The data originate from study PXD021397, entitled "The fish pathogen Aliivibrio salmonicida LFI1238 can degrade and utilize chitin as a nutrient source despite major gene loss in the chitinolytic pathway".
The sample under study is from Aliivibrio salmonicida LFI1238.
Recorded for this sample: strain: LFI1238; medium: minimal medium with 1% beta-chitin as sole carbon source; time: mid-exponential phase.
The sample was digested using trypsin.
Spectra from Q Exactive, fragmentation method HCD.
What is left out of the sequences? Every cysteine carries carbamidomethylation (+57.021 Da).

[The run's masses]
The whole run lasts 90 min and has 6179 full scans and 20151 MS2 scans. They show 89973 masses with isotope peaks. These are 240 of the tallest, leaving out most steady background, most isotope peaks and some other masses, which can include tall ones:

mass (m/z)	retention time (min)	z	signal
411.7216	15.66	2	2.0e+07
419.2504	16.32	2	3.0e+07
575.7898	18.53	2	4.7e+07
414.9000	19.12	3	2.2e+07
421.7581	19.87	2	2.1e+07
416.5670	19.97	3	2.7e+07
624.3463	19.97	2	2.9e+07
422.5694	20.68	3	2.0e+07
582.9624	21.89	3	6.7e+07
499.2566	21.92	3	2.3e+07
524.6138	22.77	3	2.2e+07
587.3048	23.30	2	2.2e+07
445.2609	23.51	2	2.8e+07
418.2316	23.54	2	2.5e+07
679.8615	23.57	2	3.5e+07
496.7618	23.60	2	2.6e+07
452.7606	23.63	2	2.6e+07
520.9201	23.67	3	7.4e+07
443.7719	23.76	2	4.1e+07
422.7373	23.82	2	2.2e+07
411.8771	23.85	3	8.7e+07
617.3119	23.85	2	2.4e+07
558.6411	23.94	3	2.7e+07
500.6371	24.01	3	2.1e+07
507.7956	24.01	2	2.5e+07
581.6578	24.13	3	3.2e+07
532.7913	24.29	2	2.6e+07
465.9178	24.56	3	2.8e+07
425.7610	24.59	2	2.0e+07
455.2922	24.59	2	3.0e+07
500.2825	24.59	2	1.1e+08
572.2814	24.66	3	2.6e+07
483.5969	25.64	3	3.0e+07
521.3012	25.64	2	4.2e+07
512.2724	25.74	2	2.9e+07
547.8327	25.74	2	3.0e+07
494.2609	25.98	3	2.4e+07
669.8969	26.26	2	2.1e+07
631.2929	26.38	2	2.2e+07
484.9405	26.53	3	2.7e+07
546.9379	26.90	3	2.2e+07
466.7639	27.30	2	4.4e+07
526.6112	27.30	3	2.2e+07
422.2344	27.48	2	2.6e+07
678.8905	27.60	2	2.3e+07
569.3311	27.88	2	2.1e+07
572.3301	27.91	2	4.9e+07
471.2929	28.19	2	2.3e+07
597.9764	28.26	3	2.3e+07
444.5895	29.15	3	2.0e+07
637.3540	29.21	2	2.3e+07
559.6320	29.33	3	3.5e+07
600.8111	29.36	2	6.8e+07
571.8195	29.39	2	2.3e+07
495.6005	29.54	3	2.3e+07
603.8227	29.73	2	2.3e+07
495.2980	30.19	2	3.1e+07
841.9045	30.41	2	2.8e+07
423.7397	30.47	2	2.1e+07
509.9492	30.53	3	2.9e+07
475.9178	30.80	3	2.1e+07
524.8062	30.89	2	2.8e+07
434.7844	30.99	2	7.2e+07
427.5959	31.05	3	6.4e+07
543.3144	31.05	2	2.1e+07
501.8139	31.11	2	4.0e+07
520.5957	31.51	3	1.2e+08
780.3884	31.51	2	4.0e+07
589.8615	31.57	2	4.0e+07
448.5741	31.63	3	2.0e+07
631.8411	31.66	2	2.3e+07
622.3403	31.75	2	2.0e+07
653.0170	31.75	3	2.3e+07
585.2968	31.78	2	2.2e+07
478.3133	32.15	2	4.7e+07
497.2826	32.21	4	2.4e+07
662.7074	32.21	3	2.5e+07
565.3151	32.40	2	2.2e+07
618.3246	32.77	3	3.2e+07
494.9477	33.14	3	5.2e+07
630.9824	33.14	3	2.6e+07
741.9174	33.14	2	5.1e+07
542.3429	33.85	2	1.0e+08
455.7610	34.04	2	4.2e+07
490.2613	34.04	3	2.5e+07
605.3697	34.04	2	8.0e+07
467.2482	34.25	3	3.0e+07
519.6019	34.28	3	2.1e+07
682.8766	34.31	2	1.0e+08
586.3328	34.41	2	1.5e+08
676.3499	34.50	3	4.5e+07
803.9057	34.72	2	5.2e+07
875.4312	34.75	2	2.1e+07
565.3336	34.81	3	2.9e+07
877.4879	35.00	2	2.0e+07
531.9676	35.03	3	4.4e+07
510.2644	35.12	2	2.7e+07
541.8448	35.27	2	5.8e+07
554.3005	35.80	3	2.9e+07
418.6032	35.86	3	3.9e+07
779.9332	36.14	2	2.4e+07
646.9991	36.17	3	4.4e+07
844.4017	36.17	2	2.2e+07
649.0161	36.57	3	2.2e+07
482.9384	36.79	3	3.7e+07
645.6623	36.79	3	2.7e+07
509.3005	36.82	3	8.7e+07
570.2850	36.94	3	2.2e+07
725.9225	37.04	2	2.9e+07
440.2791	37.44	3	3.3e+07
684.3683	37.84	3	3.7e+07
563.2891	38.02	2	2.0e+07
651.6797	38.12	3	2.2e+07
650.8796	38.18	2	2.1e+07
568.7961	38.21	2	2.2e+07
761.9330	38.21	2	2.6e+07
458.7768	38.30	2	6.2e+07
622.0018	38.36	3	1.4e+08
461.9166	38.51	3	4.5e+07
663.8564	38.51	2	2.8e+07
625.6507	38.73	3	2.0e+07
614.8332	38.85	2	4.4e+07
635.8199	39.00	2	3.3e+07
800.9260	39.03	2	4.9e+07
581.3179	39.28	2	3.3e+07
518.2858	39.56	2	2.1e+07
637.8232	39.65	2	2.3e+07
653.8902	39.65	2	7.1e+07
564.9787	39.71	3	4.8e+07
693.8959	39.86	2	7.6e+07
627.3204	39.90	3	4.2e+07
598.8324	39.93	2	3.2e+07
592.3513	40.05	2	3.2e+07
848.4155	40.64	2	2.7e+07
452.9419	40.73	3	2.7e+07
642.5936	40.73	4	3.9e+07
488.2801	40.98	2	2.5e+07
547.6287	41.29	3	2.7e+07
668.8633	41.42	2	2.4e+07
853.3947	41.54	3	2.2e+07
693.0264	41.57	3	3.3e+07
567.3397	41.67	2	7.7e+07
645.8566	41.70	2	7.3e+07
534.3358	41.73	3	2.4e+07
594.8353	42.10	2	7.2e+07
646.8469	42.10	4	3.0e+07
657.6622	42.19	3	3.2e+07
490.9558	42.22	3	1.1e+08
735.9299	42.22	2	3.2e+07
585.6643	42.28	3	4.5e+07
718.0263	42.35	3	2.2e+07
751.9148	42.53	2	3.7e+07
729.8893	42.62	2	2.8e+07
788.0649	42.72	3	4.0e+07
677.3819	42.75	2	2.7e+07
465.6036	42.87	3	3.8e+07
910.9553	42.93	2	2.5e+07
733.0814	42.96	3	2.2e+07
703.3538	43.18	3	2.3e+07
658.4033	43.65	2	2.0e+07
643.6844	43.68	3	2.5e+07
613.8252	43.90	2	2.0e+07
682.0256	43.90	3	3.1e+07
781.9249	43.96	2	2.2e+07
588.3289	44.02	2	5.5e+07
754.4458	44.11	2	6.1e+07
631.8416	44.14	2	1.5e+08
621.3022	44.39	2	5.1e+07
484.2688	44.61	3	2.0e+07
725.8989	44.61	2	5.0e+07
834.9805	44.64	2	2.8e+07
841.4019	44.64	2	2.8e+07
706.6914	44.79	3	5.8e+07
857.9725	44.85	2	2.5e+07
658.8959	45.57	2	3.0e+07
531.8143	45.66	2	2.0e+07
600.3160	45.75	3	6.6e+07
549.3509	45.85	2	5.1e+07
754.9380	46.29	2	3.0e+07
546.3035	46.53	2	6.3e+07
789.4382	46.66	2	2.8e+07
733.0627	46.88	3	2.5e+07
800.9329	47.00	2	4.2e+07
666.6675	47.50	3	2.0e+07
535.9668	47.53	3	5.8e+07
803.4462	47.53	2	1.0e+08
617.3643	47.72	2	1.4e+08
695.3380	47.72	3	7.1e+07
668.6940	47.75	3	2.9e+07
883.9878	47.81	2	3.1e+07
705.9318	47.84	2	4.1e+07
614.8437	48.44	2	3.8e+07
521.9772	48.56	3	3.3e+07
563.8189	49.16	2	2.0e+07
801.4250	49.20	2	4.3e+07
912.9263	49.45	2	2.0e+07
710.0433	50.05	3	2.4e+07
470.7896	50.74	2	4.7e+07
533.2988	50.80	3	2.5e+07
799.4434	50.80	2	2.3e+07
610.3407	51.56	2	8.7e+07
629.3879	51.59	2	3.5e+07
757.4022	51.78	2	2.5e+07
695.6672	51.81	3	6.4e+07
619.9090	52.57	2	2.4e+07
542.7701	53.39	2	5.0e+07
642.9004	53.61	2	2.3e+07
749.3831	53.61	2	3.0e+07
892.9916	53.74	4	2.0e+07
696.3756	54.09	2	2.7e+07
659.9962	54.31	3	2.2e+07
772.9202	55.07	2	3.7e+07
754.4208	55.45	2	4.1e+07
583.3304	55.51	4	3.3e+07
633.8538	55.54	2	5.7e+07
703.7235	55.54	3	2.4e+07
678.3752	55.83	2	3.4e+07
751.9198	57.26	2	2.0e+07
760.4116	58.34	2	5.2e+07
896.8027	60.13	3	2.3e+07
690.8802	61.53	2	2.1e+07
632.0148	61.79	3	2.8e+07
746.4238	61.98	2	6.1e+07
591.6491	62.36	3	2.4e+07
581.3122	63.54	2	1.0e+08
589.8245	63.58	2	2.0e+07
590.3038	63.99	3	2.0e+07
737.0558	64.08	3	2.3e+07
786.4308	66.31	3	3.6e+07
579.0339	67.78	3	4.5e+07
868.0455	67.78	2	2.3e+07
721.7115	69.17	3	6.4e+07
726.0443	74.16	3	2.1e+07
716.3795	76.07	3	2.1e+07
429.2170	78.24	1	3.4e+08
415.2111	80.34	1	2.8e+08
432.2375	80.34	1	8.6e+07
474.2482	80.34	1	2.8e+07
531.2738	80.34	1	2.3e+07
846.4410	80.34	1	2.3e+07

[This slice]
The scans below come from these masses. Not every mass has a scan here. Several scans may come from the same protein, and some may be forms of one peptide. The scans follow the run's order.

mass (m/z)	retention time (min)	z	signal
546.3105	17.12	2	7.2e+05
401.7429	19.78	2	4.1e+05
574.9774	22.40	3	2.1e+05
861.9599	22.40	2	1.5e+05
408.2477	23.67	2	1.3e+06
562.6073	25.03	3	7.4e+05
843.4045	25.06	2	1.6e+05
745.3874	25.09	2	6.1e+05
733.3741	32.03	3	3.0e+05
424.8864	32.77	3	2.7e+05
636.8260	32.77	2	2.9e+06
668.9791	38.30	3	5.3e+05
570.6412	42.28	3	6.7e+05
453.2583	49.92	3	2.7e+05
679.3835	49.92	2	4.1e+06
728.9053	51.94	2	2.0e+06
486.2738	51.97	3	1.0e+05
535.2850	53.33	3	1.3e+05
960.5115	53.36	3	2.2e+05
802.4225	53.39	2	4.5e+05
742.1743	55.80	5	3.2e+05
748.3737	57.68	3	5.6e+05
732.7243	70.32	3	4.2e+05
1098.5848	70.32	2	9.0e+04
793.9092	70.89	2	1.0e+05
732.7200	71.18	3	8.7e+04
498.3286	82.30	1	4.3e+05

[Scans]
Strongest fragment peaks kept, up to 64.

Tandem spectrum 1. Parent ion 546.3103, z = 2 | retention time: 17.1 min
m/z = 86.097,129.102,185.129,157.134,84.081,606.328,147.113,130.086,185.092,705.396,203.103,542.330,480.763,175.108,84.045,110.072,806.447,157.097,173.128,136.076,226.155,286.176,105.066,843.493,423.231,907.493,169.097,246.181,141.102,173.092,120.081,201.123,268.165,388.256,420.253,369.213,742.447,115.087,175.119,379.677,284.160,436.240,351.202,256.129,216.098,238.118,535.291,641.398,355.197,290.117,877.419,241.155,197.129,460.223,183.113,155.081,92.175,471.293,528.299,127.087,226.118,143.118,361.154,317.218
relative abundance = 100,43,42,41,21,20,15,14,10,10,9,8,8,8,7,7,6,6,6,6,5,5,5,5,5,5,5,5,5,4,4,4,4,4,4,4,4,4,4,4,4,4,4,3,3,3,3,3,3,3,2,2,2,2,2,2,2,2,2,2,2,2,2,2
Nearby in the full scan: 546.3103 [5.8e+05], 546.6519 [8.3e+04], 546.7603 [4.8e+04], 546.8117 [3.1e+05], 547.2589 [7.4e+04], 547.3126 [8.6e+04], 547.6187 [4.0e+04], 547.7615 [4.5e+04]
Peaks accounted for: 147.113 = y1 | 246.181 = y2 | 317.218 = y3 | 388.256 = y4 | 535.291 = y5 | 606.328 = y6 | 705.396 = y7 | 806.447 = y8 | 907.493 = y9 | 185.129 = b2 | 286.176 = b3 | 129.102 = y1-H2O | 130.086 = y1-NH3 | 471.293 = y5-CH4SO | 542.330 = y6-CH4SO | 641.398 = y7-CH4SO | 742.447 = y8-CH4SO | 843.493 = y9-CH4SO | 480.763 = y10-H2O++ | 268.165 = b3-H2O | 369.213 = b4-H2O | 157.134 = a2 | 155.081 = internal-AT-H2O | 173.092 = internal-AT | 173.128 = internal-TV-CO | 175.108 = internal-TT-CO | 183.113 = internal-TV-H2O | 185.092 = internal-TT-H2O | 201.123 = internal-TV | 203.103 = internal-TT | 290.117 = internal-AM[+15.9949]A | 361.154 = internal-AM[+15.9949]AA | 84.081 = Imm-K-NH3 | 86.097 = Imm-L/I
Top candidate: IATTVAM[+15.9949]AAVK (99%)

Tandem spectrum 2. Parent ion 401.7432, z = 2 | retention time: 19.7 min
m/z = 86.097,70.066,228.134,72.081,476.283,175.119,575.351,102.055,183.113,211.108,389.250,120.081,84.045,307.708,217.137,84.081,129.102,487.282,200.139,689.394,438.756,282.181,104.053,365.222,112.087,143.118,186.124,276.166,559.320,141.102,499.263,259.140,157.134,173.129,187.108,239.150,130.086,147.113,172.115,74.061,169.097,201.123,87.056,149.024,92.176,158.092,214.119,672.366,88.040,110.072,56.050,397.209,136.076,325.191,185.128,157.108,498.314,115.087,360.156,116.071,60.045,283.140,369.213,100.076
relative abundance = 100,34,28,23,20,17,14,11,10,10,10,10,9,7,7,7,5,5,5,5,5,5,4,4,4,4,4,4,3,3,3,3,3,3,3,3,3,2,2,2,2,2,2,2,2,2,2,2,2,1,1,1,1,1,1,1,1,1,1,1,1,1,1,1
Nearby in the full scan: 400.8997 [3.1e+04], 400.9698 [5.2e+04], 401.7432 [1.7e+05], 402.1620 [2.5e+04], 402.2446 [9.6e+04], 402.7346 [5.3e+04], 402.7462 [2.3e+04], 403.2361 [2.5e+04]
Peaks accounted for: 175.119 = y1 | 276.166 = y2 | 389.250 = y3 | 476.283 = y4 | 575.351 = y5 | 689.394 = y6 | 228.134 = b2 | 157.108 = y1-H2O | 158.092 = y1-NH3 | 259.140 = y2-NH3 | 672.366 = y6-NH3 | 211.108 = b2-NH3 | 397.209 = b4-NH3 | 200.139 = a2 | 169.097 = internal-VS-H2O | 173.129 = internal-SL-CO | 183.113 = internal-SL-H2O | 186.124 = internal-NV-CO | 187.108 = internal-VS | 201.123 = internal-SL | 214.119 = internal-NV | 60.045 = Imm-S | 72.081 = Imm-V | 74.061 = Imm-T | 86.097 = Imm-L/I | 87.056 = Imm-N | 112.087 = Imm-R-NH3
Top candidate: LNVSLTR (99%)

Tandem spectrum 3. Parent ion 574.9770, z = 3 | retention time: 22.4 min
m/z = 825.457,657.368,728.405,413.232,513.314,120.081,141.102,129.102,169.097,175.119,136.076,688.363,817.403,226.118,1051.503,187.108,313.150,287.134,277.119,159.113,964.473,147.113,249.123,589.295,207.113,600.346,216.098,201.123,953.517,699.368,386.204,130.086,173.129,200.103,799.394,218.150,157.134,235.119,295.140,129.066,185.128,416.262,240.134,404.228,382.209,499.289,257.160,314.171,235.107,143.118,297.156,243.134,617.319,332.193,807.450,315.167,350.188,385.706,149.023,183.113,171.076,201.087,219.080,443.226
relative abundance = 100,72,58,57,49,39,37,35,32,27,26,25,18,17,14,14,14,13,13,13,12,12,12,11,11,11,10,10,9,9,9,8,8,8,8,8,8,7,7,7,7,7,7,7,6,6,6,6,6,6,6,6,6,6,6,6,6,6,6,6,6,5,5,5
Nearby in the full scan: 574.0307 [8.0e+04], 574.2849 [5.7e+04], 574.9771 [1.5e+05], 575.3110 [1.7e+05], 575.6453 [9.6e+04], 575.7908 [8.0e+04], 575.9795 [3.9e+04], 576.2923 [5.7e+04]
Peaks accounted for: 175.119 = y1 | 416.262 = y4 | 513.314 = y5 | 257.160 = y5++ | 600.346 = y6 | 657.368 = y7 | 728.405 = y8 | 825.457 = y9 | 413.232 = y9++ | 953.517 = y11 | 187.108 = b2 | 315.167 = b3 | 386.204 = b4 | 499.289 = b5 | 699.368 = b7 | 807.450 = y9-H2O | 404.228 = y9-H2O++ | 169.097 = b2-H2O | 297.156 = b3-H2O | 159.113 = a2 | 129.066 = internal-AG | 157.134 = internal-AL-CO | 185.128 = internal-AL | 200.103 = internal-QA | 201.087 = internal-EA | 216.098 = internal-SQ | 226.118 = internal-GAP | 240.134 = internal-APA | 243.134 = internal-LE | 287.134 = internal-SQA | 313.150 = internal-PAGS | 314.171 = internal-ALE
Top candidate: VSQALEAAGAPAGSPAAVR (99%)

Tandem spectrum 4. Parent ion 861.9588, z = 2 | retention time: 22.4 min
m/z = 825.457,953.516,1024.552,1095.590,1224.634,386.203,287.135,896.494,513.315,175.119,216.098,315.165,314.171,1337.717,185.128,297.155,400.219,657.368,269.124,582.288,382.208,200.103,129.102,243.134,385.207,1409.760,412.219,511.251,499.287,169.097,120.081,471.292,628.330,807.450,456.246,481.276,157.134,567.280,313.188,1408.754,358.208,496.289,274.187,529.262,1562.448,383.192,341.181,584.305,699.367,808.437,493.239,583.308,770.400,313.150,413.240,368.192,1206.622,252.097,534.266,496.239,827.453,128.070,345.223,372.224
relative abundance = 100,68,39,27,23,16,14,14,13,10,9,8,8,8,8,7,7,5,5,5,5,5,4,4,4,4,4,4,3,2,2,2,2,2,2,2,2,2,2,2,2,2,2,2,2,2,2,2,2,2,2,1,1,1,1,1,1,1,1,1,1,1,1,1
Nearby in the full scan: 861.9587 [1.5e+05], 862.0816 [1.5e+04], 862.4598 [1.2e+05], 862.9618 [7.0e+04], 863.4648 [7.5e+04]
The same neutral mass as scan 3, at another charge and at about the same time. The peaks in common include scan 3's b4, b5, b7, y1, y5, y7, y9 and y11.
Peaks accounted for: 175.119 = y1 | 274.187 = y2 | 345.223 = y3 | 513.315 = y5 | 657.368 = y7 | 825.457 = y9 | 896.494 = y10 | 953.516 = y11 | 1024.552 = y12 | 1095.590 = y13 | 1224.634 = y14 | 1337.717 = y15 | 1408.754 = y16 | 315.165 = b3 | 386.203 = b4 | 499.287 = b5 | 628.330 = b6 | 699.367 = b7 | 770.400 = b8 | 496.289 = y5-NH3 | 807.450 = y9-H2O | 808.437 = y9-NH3 | 1206.622 = y14-H2O | 169.097 = b2-H2O | 297.155 = b3-H2O | 368.192 = b4-H2O | 481.276 = b5-H2O | 358.208 = a4 | 471.292 = a5 | 157.134 = internal-AL-CO | 185.128 = internal-AL | 200.103 = internal-QA | 216.098 = internal-SQ | 243.134 = internal-LE | 269.124 = internal-SQA-H2O | 287.135 = internal-SQA | 313.150 = internal-PAGS | 313.188 = internal-QAL | 314.171 = internal-ALE | 385.207 = internal-ALEA | 400.219 = internal-SQAL
Top candidate: VSQALEAAGAPAGSPAAVR (99%)

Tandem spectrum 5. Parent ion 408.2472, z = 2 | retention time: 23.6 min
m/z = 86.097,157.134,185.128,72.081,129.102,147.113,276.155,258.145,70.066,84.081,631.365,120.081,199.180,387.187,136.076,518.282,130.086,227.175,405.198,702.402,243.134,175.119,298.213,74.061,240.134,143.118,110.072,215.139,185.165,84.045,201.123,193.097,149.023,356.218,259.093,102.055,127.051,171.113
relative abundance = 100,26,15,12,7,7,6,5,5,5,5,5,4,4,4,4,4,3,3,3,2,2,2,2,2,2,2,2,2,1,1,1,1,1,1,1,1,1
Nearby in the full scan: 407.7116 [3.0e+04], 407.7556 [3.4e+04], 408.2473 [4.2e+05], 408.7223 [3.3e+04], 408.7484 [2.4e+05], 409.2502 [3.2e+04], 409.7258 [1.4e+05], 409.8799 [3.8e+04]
Peaks accounted for: 147.113 = y1 | 276.155 = y2 | 405.198 = y3 | 518.282 = y4 | 631.365 = y5 | 702.402 = y6 | 185.128 = b2 | 298.213 = b3 | 129.102 = y1-H2O | 130.086 = y1-NH3 | 258.145 = y2-H2O | 387.187 = y3-H2O | 157.134 = a2 | 199.180 = internal-LL-CO | 215.139 = internal-LE-CO | 227.175 = internal-LL | 243.134 = internal-LE | 259.093 = internal-EE | 356.218 = internal-LLE | 84.045 = Imm-E-H2O | 84.081 = Imm-K-NH3 | 86.097 = Imm-L/I | 102.055 = Imm-E
Top candidate: LALLEEK (50%); else IALIEEK (50%)
Mass alone cannot separate the I and L versions.

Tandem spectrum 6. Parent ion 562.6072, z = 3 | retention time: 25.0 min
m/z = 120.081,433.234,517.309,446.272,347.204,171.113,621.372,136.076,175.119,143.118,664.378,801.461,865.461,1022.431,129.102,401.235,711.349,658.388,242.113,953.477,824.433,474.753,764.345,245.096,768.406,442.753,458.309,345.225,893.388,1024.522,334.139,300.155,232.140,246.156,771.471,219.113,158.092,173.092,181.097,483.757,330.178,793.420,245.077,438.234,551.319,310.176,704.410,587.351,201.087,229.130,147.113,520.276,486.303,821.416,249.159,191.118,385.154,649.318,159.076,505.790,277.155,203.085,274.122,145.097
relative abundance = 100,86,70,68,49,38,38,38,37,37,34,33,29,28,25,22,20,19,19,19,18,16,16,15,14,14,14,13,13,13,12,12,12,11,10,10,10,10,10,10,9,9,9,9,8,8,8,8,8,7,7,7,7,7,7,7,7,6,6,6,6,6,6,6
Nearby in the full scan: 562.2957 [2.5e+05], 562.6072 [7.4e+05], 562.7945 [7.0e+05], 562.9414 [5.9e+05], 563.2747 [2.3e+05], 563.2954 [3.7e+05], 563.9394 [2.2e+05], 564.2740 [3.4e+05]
Peaks accounted for: 175.119 = y1 | 246.156 = y2 | 347.204 = y3 | 446.272 = y4 | 517.309 = y5 | 664.378 = y6 | 793.420 = y7 | 520.276 = b4 | 649.318 = b5 | 764.345 = b6 | 893.388 = b7 | 1022.431 = b8 | 158.092 = y1-NH3 | 229.130 = y2-NH3 | 330.178 = y3-NH3 | 143.118 = internal-AV-CO | 145.097 = internal-TA-CO | 171.113 = internal-AV | 173.092 = internal-TA | 191.118 = internal-FA-CO | 219.113 = internal-FA | 245.077 = internal-DE | 249.159 = internal-LY-CO | 277.155 = internal-LY | 120.081 = Imm-F | 136.076 = Imm-Y
Top candidate: KLYDEDEEFAVTAR (99%)
Likely also present: ASTPM[+15.9949]YLLGR [z=2] - 159.076 = b2 | 232.140 = y2 | 345.225 = y3 | 458.309 = y4 | 621.372 = y5 | 768.406 = y6 | 865.461 = y7

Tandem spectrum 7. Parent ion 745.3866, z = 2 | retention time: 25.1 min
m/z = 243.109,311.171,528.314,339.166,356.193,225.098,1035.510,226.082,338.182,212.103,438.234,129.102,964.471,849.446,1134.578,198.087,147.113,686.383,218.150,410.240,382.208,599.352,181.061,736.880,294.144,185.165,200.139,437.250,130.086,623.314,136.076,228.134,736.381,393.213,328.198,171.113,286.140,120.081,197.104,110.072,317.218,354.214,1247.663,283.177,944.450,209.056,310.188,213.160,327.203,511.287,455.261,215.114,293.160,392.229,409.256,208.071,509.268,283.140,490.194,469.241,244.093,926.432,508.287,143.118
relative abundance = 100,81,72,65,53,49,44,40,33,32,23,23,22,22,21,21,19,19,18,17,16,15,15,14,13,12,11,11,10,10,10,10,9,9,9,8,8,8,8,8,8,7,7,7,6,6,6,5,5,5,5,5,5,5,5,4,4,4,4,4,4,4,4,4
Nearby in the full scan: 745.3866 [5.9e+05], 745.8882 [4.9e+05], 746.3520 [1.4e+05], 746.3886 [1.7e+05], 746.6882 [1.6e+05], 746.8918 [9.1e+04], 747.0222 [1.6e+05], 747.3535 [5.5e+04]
Peaks accounted for: 147.113 = y1 | 218.150 = y2 | 317.218 = y3 | 528.314 = y5 | 599.352 = y6 | 686.383 = y7 | 849.446 = y8 | 964.471 = y9 | 1035.510 = y10 | 1134.578 = y11 | 1247.663 = y12 | 243.109 = b2 | 356.193 = b3 | 455.261 = b4 | 129.102 = y1-H2O | 130.086 = y1-NH3 | 200.139 = y2-H2O | 511.287 = y5-NH3 | 225.098 = b2-H2O | 226.082 = b2-NH3 | 338.182 = b3-H2O | 339.166 = b3-NH3 | 437.250 = b4-H2O | 438.234 = b4-NH3 | 508.287 = b5-H2O | 509.268 = b5-NH3 | 623.314 = b6-H2O | 944.450 = b9-H2O | 215.114 = a2 | 328.198 = a3 | 736.381 = prec-H2O++ | 143.118 = internal-VA-CO | 171.113 = internal-VA | 185.165 = internal-IV-CO | 212.103 = internal-PN | 213.160 = internal-IV | 228.134 = internal-NI | 283.140 = internal-APN | 286.140 = internal-VAD | 311.171 = internal-PNV | 327.203 = internal-NIV | 382.208 = internal-APNV | 136.076 = Imm-Y | 736.880 = prec-H2O++ 13C
Top candidate: QNIVADYSAPNVAK (99%)

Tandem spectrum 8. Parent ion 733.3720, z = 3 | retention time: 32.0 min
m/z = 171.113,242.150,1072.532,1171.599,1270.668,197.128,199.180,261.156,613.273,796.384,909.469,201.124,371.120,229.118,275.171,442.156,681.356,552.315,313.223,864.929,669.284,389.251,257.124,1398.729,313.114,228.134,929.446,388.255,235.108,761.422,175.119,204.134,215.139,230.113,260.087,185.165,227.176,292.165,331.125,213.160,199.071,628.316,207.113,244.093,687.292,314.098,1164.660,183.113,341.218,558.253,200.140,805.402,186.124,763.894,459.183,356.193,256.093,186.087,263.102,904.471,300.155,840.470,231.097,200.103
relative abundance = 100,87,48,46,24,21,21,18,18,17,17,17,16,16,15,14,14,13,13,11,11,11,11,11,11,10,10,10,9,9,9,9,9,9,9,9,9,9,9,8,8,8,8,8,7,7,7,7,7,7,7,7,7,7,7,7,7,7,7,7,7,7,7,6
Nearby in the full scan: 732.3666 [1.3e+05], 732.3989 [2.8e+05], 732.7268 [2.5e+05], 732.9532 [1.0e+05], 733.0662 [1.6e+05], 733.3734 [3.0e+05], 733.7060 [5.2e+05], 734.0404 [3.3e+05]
Peaks accounted for: 261.156 = y2 | 389.251 = y3 | 552.315 = y4 | 681.356 = y5 | 796.384 = y6 | 909.469 = y7 | 1072.532 = y8 | 1171.599 = y9 | 1270.668 = y10 | 1398.729 = y11 | 763.894 = y13++ | 864.929 = y15++ | 929.446 = y16++ | 171.113 = b2 | 242.150 = b3 | 341.218 = b4 | 313.223 = a4 | 200.103 = internal-AQ | 200.140 = internal-QV-CO | 201.124 = internal-VE-CO | 228.134 = internal-QV | 229.118 = internal-VE | 244.093 = internal-DGA | 257.124 = internal-GAQ | 260.087 = internal-SDG | 292.165 = internal-YK | 300.155 = internal-AVE | 331.125 = internal-SDGA | 356.193 = internal-GAQV
Top candidate: GLAVESDGAQVVYLDEYKNK (99%)

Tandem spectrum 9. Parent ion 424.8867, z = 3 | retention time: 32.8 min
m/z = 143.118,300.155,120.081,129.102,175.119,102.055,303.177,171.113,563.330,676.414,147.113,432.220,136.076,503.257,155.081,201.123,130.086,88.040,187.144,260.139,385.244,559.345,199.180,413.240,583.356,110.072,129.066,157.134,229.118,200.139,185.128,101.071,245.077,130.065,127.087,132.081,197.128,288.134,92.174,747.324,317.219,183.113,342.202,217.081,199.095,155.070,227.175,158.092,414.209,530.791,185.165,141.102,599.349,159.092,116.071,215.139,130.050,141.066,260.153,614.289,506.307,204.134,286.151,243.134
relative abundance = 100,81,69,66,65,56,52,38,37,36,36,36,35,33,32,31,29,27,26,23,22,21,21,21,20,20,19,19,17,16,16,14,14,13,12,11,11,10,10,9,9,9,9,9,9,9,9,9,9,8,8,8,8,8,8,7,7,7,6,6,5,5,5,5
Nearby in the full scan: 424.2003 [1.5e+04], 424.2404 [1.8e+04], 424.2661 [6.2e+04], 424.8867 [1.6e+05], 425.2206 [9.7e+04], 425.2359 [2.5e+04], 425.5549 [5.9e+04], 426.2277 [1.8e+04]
Peaks accounted for: 175.119 = y1 | 303.177 = y2 | 432.220 = y3 | 503.257 = y4 | 747.324 = y6 | 185.128 = b2 | 300.155 = b3 | 413.240 = b4 | 158.092 = y1-NH3 | 286.151 = y2-NH3 | 414.209 = y3-H2O | 614.289 = y5-H2O | 157.134 = a2 | 385.244 = a4 | 342.202 = internal-DLL | 88.040 = Imm-D | 101.071 = Imm-Q | 102.055 = Imm-E
Top candidate: LADLLDEAEQR (99%)

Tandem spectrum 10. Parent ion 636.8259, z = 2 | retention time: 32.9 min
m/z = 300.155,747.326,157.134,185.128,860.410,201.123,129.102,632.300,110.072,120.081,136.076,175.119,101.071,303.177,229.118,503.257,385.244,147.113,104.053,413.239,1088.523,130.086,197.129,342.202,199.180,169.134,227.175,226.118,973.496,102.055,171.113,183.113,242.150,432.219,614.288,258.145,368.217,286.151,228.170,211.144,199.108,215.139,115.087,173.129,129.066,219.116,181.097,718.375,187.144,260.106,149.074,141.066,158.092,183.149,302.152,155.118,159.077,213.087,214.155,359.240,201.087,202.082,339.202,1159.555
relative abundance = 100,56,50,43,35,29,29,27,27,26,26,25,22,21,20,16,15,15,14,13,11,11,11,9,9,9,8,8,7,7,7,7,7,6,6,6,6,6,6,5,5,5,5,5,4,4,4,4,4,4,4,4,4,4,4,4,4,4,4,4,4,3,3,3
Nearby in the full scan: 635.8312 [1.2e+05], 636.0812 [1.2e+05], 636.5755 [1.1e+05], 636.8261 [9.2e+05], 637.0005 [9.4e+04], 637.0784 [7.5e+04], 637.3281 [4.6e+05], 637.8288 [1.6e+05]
The same neutral mass as scan 9, at another charge and at about the same time. Shared peaks include scan 9's b2, b3, b4, y1, y2, y3, y4 and y6.
Peaks accounted for: 175.119 = y1 | 303.177 = y2 | 432.219 = y3 | 503.257 = y4 | 632.300 = y5 | 747.326 = y6 | 860.410 = y7 | 973.496 = y8 | 1088.523 = y9 | 1159.555 = y10 | 185.128 = b2 | 300.155 = b3 | 413.239 = b4 | 158.092 = y1-NH3 | 286.151 = y2-NH3 | 614.288 = y5-H2O | 157.134 = a2 | 385.244 = a4 | 199.180 = internal-LL-CO | 201.087 = internal-EA | 201.123 = internal-DL-CO | 227.175 = internal-LL | 229.118 = internal-DL | 342.202 = internal-DLL | 101.071 = Imm-Q | 102.055 = Imm-E
Top candidate: LADLLDEAEQR (99%)

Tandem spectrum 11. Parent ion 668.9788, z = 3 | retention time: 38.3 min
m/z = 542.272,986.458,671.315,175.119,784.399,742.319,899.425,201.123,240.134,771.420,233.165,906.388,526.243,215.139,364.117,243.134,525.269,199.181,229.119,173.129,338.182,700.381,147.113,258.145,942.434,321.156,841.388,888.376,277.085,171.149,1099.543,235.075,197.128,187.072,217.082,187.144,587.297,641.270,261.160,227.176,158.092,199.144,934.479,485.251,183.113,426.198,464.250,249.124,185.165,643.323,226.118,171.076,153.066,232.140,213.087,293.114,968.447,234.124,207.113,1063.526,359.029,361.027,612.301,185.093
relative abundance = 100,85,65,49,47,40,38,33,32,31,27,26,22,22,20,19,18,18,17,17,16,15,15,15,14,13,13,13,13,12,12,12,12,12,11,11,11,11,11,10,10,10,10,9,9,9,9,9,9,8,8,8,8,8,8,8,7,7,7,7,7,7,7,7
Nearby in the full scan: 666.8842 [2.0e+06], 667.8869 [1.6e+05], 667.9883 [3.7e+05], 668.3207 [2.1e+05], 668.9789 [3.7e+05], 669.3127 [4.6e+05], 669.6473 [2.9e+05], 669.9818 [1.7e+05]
Peaks accounted for: 175.119 = y1 | 338.182 = y2 | 485.251 = y3 | 542.272 = y4 | 671.315 = y5 | 784.399 = y6 | 899.425 = y7 | 986.458 = y8 | 1099.543 = y9 | 258.145 = b2 | 906.388 = b8 | 158.092 = y1-NH3 | 321.156 = y2-NH3 | 968.447 = y8-H2O | 240.134 = b2-H2O | 426.198 = b4-H2O | 525.269 = b5-H2O | 612.301 = b6-H2O | 888.376 = b8-H2O | 173.129 = internal-LS-CO | 183.113 = internal-LS-H2O | 187.072 = internal-GE | 201.123 = internal-LS | 215.139 = internal-EL-CO | 229.119 = internal-EV | 235.075 = internal-SM[+15.9949] | 243.134 = internal-EL | 277.085 = internal-M[+15.9949]E | 364.117 = internal-SM[+15.9949]E
Top candidate: EKGEVSM[+15.9949]ELSDLEGFYR (99%)

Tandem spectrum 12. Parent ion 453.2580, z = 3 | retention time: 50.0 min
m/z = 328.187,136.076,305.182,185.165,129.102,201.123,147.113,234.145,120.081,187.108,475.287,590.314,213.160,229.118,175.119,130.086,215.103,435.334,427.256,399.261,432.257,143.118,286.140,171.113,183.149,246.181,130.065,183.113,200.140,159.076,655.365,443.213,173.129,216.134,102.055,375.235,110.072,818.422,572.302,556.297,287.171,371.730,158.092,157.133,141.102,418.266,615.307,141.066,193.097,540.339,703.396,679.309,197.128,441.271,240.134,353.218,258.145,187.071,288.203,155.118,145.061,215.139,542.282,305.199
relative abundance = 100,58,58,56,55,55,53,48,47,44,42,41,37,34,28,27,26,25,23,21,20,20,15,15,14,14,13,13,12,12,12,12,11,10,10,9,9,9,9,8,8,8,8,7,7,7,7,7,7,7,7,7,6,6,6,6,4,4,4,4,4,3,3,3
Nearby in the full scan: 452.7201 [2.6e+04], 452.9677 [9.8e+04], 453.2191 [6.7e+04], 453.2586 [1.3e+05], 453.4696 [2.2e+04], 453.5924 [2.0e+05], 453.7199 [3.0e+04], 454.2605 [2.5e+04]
Peaks accounted for: 147.113 = y1 | 234.145 = y2 | 305.182 = y3 | 418.266 = y4 | 475.287 = y5 | 590.314 = y6 | 703.396 = y7 | 818.422 = y8 | 213.160 = b2 | 328.187 = b3 | 427.256 = b4 | 540.339 = b5 | 655.365 = b6 | 129.102 = y1-H2O | 130.086 = y1-NH3 | 216.134 = y2-H2O | 287.171 = y3-H2O | 201.123 = y4-NH3++ | 572.302 = y6-H2O | 185.165 = a2 | 399.261 = a4 | 141.066 = internal-AS-H2O | 143.118 = internal-GI-CO | 159.076 = internal-AS | 171.113 = internal-GI | 187.108 = internal-DV-CO | 215.103 = internal-DV | 229.118 = internal-LD | 286.140 = internal-LDG | 441.271 = internal-LDVL | 443.213 = internal-DVLD
Top candidate: VLDVLDLDGIASK (99%)

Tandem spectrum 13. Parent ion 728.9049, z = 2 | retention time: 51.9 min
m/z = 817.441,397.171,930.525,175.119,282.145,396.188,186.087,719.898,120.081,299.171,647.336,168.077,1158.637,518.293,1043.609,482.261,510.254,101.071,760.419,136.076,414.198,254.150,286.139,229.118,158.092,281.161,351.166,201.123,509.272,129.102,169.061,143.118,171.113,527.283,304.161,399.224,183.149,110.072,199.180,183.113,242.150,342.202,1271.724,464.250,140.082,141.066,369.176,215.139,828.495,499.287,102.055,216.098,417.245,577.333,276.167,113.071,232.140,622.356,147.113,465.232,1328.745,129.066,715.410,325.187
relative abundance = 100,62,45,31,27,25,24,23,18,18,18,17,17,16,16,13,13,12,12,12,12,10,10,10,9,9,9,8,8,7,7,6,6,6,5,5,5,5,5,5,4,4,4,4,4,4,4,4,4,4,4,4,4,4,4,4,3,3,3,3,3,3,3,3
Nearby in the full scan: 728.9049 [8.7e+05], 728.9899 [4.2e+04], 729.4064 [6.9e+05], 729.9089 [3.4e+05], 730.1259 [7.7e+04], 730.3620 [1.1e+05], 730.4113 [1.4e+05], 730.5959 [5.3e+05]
Peaks accounted for: 175.119 = y1 | 304.161 = y2 | 417.245 = y3 | 518.293 = y4 | 647.336 = y5 | 760.419 = y6 | 817.441 = y7 | 930.525 = y8 | 1043.609 = y9 | 1158.637 = y10 | 1271.724 = y11 | 1328.745 = y12 | 186.087 = b2 | 299.171 = b3 | 414.198 = b4 | 527.283 = b5 | 168.077 = b2-H2O | 169.061 = b2-NH3 | 281.161 = b3-H2O | 282.145 = b3-NH3 | 396.188 = b4-H2O | 397.171 = b4-NH3 | 509.272 = b5-H2O | 510.254 = b5-NH3 | 622.356 = b6-H2O | 101.071 = a1 | 158.092 = a2 | 499.287 = a5 | 719.898 = prec-H2O++ | 143.118 = internal-GL-CO | 171.113 = internal-GL | 201.123 = internal-LD-CO | 215.139 = internal-TL | 229.118 = internal-LD | 286.139 = internal-GLD | 342.202 = internal-LDL | 399.224 = internal-GLDL | 102.055 = Imm-E
Top candidate: QGLDLLGIETLER (99%)

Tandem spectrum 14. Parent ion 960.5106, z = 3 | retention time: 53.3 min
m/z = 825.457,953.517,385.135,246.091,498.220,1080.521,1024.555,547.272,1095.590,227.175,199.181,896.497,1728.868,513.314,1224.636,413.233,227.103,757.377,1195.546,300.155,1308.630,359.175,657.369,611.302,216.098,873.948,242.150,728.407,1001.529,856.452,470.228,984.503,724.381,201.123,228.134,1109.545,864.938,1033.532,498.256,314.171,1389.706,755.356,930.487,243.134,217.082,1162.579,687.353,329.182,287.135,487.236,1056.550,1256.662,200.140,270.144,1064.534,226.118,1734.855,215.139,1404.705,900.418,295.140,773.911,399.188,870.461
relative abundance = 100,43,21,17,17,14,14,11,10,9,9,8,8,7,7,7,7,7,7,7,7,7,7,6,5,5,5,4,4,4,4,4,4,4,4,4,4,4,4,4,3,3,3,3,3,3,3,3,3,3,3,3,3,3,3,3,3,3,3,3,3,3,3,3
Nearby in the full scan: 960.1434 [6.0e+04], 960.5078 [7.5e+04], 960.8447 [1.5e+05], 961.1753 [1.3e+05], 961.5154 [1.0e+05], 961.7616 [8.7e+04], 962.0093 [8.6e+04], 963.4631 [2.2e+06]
Compared with scan 3, this peptide measures about 1156.60 Da heavier. The peaks in common include that scan's y5, y7, y8, y9, y9++ and y11.
Peaks accounted for: 513.314 = y5 | 657.369 = y7 | 728.407 = y8 | 825.457 = y9 | 413.233 = y9++ | 896.497 = y10 | 953.517 = y11 | 1024.555 = y12 | 1095.590 = y13 | 1224.636 = y14 | 246.091 = b2 | 359.175 = b3 | 487.236 = b4 | 687.353 = b6 | 1256.662 = b11 | 199.181 = internal-LI-CO | 200.140 = internal-NI-CO | 201.123 = internal-SL | 215.139 = internal-LE-CO | 216.098 = internal-QS | 226.118 = internal-GAP | 227.175 = internal-LI | 228.134 = internal-NI | 242.150 = internal-IQ | 243.134 = internal-LE | 287.135 = internal-SQA | 314.171 = internal-ALE | 329.182 = internal-IQS
Top candidate: MNIQSLINDKVSQALEAAGAPAGSPAAVR (99%)
Likely also present: GLIVNAGHGLTYHNVEAIAALPEIYELNIGHSIMGR [z=4] - 757.377 = y7 | 870.461 = y8 | 984.503 = y9 | 1728.868 = y15

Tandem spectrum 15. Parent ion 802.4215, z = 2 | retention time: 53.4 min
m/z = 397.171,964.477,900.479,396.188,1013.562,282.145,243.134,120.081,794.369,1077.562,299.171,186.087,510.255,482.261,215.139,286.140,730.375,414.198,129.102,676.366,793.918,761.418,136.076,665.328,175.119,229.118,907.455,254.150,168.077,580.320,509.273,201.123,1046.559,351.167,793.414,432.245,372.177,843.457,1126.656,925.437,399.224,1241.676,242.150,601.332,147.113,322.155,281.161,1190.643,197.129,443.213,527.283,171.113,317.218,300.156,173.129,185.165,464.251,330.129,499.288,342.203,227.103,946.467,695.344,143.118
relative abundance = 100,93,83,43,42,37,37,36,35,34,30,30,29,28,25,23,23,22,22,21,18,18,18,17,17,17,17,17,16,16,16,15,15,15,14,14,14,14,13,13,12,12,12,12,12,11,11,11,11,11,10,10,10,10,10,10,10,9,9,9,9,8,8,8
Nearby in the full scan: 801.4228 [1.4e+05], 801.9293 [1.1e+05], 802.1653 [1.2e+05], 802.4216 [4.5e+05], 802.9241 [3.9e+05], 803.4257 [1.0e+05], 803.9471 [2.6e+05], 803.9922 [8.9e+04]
Relative to scan 13, this peptide measures about 147.03 Da heavier. Shared peaks include scan 13's b2, b3, b4 and b5. Shifted by that mass: scan 13's y1 to 322.155 (y2 here), y4 to 665.328 (y5 here), y5 to 794.369 (y6 here), y6 to 907.455 (y7 here), y7 to 964.477 (y8 here).
Peaks accounted for: 322.155 = y2 | 665.328 = y5 | 794.369 = y6 | 907.455 = y7 | 964.477 = y8 | 1077.562 = y9 | 1190.643 = y10 | 186.087 = b2 | 299.171 = b3 | 414.198 = b4 | 527.283 = b5 | 601.332 = y5-CH4SO | 730.375 = y6-CH4SO | 843.457 = y7-CH4SO | 900.479 = y8-CH4SO | 946.467 = y8-H2O | 1013.562 = y9-CH4SO | 1241.676 = y11-CH4SO | 168.077 = b2-H2O | 281.161 = b3-H2O | 282.145 = b3-NH3 | 396.188 = b4-H2O | 397.171 = b4-NH3 | 509.273 = b5-H2O | 510.255 = b5-NH3 | 499.288 = a5 | 793.414 = prec-H2O++ | 143.118 = internal-GL-CO | 171.113 = internal-GL | 197.129 = internal-TL-H2O | 201.123 = internal-LD-CO | 215.139 = internal-TL | 229.118 = internal-LD | 243.134 = internal-IE | 286.140 = internal-GLD | 300.156 = internal-GIE | 342.203 = internal-LDL | 399.224 = internal-GLDL | 793.918 = prec-H2O++ 13C
Top candidate: QGLDLLGIETLERM[+15.9949] (99%)

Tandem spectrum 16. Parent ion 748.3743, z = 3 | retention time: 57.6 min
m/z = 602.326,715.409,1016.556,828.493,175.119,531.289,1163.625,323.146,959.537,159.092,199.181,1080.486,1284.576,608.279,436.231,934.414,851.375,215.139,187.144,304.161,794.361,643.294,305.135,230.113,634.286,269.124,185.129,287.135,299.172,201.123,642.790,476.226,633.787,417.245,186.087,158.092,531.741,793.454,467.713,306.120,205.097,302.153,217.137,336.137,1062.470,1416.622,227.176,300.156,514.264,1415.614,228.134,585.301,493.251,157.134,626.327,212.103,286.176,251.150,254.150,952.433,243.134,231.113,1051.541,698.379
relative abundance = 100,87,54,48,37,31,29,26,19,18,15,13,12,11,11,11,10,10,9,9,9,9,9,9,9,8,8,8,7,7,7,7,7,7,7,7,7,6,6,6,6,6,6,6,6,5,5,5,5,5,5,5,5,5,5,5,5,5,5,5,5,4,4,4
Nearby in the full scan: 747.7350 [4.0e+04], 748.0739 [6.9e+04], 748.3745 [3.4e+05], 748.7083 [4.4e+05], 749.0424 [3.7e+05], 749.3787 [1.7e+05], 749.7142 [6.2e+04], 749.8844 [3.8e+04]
Peaks accounted for: 175.119 = y1 | 304.161 = y2 | 417.245 = y3 | 531.289 = y4 | 602.326 = y5 | 715.409 = y6 | 828.493 = y7 | 959.537 = y8 | 1016.556 = y9 | 1163.625 = y10 | 186.087 = b2 | 323.146 = b3 | 436.231 = b4 | 493.251 = b5 | 608.279 = b6 | 794.361 = b7 | 851.375 = b8 | 952.433 = b9 | 1080.486 = b10 | 1284.576 = b12 | 642.790 = b12++ | 1415.614 = b13 | 287.135 = y2-NH3 | 514.264 = y4-NH3 | 585.301 = y5-NH3 | 698.379 = y6-NH3 | 305.135 = b3-H2O | 306.120 = b3-NH3 | 476.226 = b5-NH3 | 934.414 = b9-H2O | 467.713 = b9-H2O++ | 1062.470 = b10-H2O | 531.741 = b10-H2O++ | 633.787 = b12-H2O++ | 158.092 = a2 | 157.134 = internal-IA-CO | 185.129 = internal-IA | 199.181 = internal-LI-CO | 205.097 = internal-FG | 212.103 = internal-TQ-H2O | 215.139 = internal-LE-CO | 227.176 = internal-LI | 228.134 = internal-NL | 230.113 = internal-TQ | 243.134 = internal-LE | 251.150 = internal-HI | 299.172 = internal-IAN | 302.153 = internal-GML | 336.137 = internal-FGM | 159.092 = Imm-W | 634.286 = b12-H2O++ 13C | 643.294 = b12++ 13C | 1416.622 = b13 13C
Top candidate: ANHIGDWGTQFGMLIANLER (99%)

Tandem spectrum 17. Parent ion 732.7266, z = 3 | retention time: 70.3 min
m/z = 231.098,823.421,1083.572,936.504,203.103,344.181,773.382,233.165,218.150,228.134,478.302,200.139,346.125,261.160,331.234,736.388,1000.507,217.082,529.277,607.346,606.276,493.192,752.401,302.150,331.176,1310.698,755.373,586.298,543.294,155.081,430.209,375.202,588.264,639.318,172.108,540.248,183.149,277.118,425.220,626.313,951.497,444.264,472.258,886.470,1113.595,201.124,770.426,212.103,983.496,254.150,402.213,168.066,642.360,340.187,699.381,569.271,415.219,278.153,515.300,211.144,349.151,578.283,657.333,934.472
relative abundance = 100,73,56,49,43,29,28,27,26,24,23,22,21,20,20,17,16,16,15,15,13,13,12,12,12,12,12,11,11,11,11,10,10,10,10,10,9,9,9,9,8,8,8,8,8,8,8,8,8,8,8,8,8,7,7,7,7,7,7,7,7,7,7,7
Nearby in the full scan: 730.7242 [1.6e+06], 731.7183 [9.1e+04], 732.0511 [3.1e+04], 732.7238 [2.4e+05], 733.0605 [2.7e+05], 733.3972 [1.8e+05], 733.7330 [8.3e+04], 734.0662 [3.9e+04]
Peaks accounted for: 218.150 = y2 | 331.234 = y3 | 478.302 = y4 | 607.346 = y5 | 736.388 = y6 | 823.421 = y7 | 936.504 = y8 | 1083.572 = y9 | 1310.698 = y11 | 231.098 = b2 | 344.181 = b3 | 415.219 = b4 | 626.313 = b7 | 773.382 = b8 | 886.470 = b9 | 1000.507 = b10 | 1113.595 = b11 | 200.139 = y2-H2O | 201.124 = y2-NH3 | 755.373 = b8-H2O | 203.103 = a2 | 155.081 = internal-GP | 212.103 = internal-GPG | 217.082 = internal-SE | 228.134 = internal-IN | 233.165 = internal-FI-CO | 261.160 = internal-FI | 277.118 = internal-EF | 302.150 = internal-PGF | 346.125 = internal-SEE | 375.202 = internal-FIN | 493.192 = internal-SEEF | 529.277 = internal-PGFIN | 642.360 = internal-PGFINI
Top candidate: TEIAGPGFINIFLSEEFLAK (99%)

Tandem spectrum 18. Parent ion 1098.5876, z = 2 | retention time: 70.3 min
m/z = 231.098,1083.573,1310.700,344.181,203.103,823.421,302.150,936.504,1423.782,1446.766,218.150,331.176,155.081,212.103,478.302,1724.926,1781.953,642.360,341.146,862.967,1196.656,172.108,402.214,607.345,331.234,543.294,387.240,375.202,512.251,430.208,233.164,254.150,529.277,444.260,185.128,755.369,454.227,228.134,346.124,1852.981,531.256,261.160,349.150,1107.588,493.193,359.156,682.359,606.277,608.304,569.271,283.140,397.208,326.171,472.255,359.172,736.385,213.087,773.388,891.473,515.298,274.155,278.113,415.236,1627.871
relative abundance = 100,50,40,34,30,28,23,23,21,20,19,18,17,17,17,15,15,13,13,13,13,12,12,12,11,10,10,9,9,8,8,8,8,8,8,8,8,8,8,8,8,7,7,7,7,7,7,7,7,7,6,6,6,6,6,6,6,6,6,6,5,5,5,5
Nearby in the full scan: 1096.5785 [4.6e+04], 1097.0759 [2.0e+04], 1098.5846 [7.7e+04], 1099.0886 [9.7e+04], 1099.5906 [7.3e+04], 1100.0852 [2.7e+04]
The same neutral mass as scan 17, in a different charge state and at about the same time. Shared peaks include scan 17's y3, y4, y5, y6, y7, y8, y9 and y11.
Peaks accounted for: 218.150 = y2 | 331.234 = y3 | 478.302 = y4 | 607.345 = y5 | 736.385 = y6 | 823.421 = y7 | 936.504 = y8 | 1083.573 = y9 | 1196.656 = y10 | 1310.700 = y11 | 1423.782 = y12 | 1627.871 = y14 | 1724.926 = y15 | 862.967 = y15++ | 1781.953 = y16 | 891.473 = y16++ | 1852.981 = y17 | 231.098 = b2 | 344.181 = b3 | 773.388 = b8 | 213.087 = b2-H2O | 326.171 = b3-H2O | 397.208 = b4-H2O | 454.227 = b5-H2O | 608.304 = b7-H2O | 755.369 = b8-H2O | 203.103 = a2 | 155.081 = internal-GP | 185.128 = internal-IA | 212.103 = internal-GPG | 228.134 = internal-IN | 233.164 = internal-FI-CO | 261.160 = internal-FI | 283.140 = internal-AGPG | 302.150 = internal-PGF | 346.124 = internal-SEE | 359.172 = internal-GPGF | 375.202 = internal-FIN | 415.236 = internal-PGFI | 493.193 = internal-SEEF | 529.277 = internal-PGFIN | 642.360 = internal-PGFINI
Top candidate: TEIAGPGFINIFLSEEFLAK (99%)

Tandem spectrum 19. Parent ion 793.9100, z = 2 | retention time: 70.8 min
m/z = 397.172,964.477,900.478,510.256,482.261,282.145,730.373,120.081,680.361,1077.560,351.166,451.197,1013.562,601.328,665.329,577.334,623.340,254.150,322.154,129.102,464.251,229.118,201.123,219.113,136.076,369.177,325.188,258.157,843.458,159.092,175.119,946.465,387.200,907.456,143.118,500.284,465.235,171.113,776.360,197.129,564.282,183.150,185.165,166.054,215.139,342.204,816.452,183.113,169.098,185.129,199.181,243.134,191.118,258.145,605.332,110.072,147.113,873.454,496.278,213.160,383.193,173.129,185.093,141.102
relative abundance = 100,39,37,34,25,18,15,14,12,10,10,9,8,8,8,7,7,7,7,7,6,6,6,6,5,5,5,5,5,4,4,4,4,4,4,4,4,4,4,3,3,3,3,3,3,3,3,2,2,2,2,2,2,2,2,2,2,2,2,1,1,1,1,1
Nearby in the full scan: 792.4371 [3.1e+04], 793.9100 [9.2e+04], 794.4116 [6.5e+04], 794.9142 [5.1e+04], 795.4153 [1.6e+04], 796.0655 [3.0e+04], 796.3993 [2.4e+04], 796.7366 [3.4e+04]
Compared with scan 15, this peptide measures about 17.02 Da lighter. Shared peaks include that scan's y2, y5, y7, y8 and y9. Shifted by that mass: scan 15's b3 to 282.145, b4 to 397.172, b5 to 510.256.
Peaks accounted for: 166.054 = y1 | 322.154 = y2 | 451.197 = y3 | 564.282 = y4 | 665.329 = y5 | 907.456 = y7 | 964.477 = y8 | 1077.560 = y9 | 282.145 = b3 | 397.172 = b4 | 510.256 = b5 | 623.340 = b6 | 680.361 = b7 | 258.157 = y2-CH4SO | 387.200 = y3-CH4SO | 500.284 = y4-CH4SO | 601.328 = y5-CH4SO | 730.373 = y6-CH4SO | 776.360 = y6-H2O | 843.458 = y7-CH4SO | 900.478 = y8-CH4SO | 946.465 = y8-H2O | 1013.562 = y9-CH4SO | 605.332 = b6-H2O | 254.150 = a3 | 369.177 = a4 | 482.261 = a5 | 143.118 = internal-GL-CO | 171.113 = internal-GL | 197.129 = internal-TL-H2O | 201.123 = internal-LD-CO | 215.139 = internal-TL | 229.118 = internal-LD | 243.134 = internal-IE | 342.204 = internal-LDL
Top candidate: [-17.0265]-QGLDLLGIETLERM[+15.9949] (99%)

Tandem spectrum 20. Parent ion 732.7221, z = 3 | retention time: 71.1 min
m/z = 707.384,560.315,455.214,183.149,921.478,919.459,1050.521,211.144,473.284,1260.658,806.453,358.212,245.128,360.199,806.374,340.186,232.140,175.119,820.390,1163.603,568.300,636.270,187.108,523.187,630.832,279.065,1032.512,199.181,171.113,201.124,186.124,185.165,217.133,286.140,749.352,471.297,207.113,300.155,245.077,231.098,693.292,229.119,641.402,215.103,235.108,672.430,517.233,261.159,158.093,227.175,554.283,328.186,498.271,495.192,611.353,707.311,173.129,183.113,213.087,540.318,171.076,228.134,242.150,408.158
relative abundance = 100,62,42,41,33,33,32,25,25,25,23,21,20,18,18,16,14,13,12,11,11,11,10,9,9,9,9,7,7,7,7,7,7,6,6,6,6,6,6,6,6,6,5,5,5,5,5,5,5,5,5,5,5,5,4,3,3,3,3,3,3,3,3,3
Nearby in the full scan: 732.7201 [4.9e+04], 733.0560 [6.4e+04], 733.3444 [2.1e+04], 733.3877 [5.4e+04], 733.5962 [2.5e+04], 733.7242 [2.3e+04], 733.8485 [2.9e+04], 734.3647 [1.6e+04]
Peaks accounted for: 231.098 = b2 | 1260.658 = b12 | 201.124 = y2-NH3 | 919.459 = y8-NH3 | 213.087 = b2-H2O
Top candidate: TEIAGPGFINIFLSEEFLAK (60%); else anything else (40%)

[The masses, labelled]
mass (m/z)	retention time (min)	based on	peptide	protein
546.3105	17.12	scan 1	IATTVAM[+15.9949]AAVK	argS
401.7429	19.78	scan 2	LNVSLTR	argS
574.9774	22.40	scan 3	VSQALEAAGAPAGSPAAVR	argS
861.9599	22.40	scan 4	VSQALEAAGAPAGSPAAVR	argS
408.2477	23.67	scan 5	LALLEEK (I or L uncertain)	argS
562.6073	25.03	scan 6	KLYDEDEEFAVTAR	argS
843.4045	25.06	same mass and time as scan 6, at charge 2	KLYDEDEEFAVTAR	argS
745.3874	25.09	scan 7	QNIVADYSAPNVAK	argS
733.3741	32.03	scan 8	GLAVESDGAQVVYLDEYKNK	argS
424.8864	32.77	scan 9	LADLLDEAEQR	argS
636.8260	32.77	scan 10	LADLLDEAEQR	argS
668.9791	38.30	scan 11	EKGEVSM[+15.9949]ELSDLEGFYR	argS
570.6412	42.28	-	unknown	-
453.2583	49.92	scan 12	VLDVLDLDGIASK	argS
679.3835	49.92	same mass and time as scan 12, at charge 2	VLDVLDLDGIASK	argS
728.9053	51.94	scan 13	QGLDLLGIETLER	argS
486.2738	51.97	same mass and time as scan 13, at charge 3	QGLDLLGIETLER	argS
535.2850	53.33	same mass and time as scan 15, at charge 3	QGLDLLGIETLERM[+15.9949]	argS
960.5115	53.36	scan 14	MNIQSLINDKVSQALEAAGAPAGSPAAVR	argS
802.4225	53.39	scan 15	QGLDLLGIETLERM[+15.9949]	argS
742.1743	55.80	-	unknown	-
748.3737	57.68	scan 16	ANHIGDWGTQFGMLIANLER	argS
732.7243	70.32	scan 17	TEIAGPGFINIFLSEEFLAK	argS
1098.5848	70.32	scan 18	TEIAGPGFINIFLSEEFLAK	argS
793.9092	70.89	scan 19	[-17.0265]-QGLDLLGIETLERM[+15.9949]	argS
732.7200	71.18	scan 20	TEIAGPGFINIFLSEEFLAK (uncertain)	argS, if the peptide is right
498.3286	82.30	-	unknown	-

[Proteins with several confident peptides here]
- Scans 1, 2, 3, 4, 5, 6, 7, 8, 9, 10, 11, 12, 13, 14, 15, 16, 17, 18 and 19: 15 peptides of Arginine--tRNA ligase (argS, B6EI57). These scans cover residues 1-29, 62-94, 113-126, 156-175, 179-195, 199-212, 247-253, 277-296, 391-401, 403-409, 421-431 and 564-577 of its 577 residues. Scan 20 may belong here too.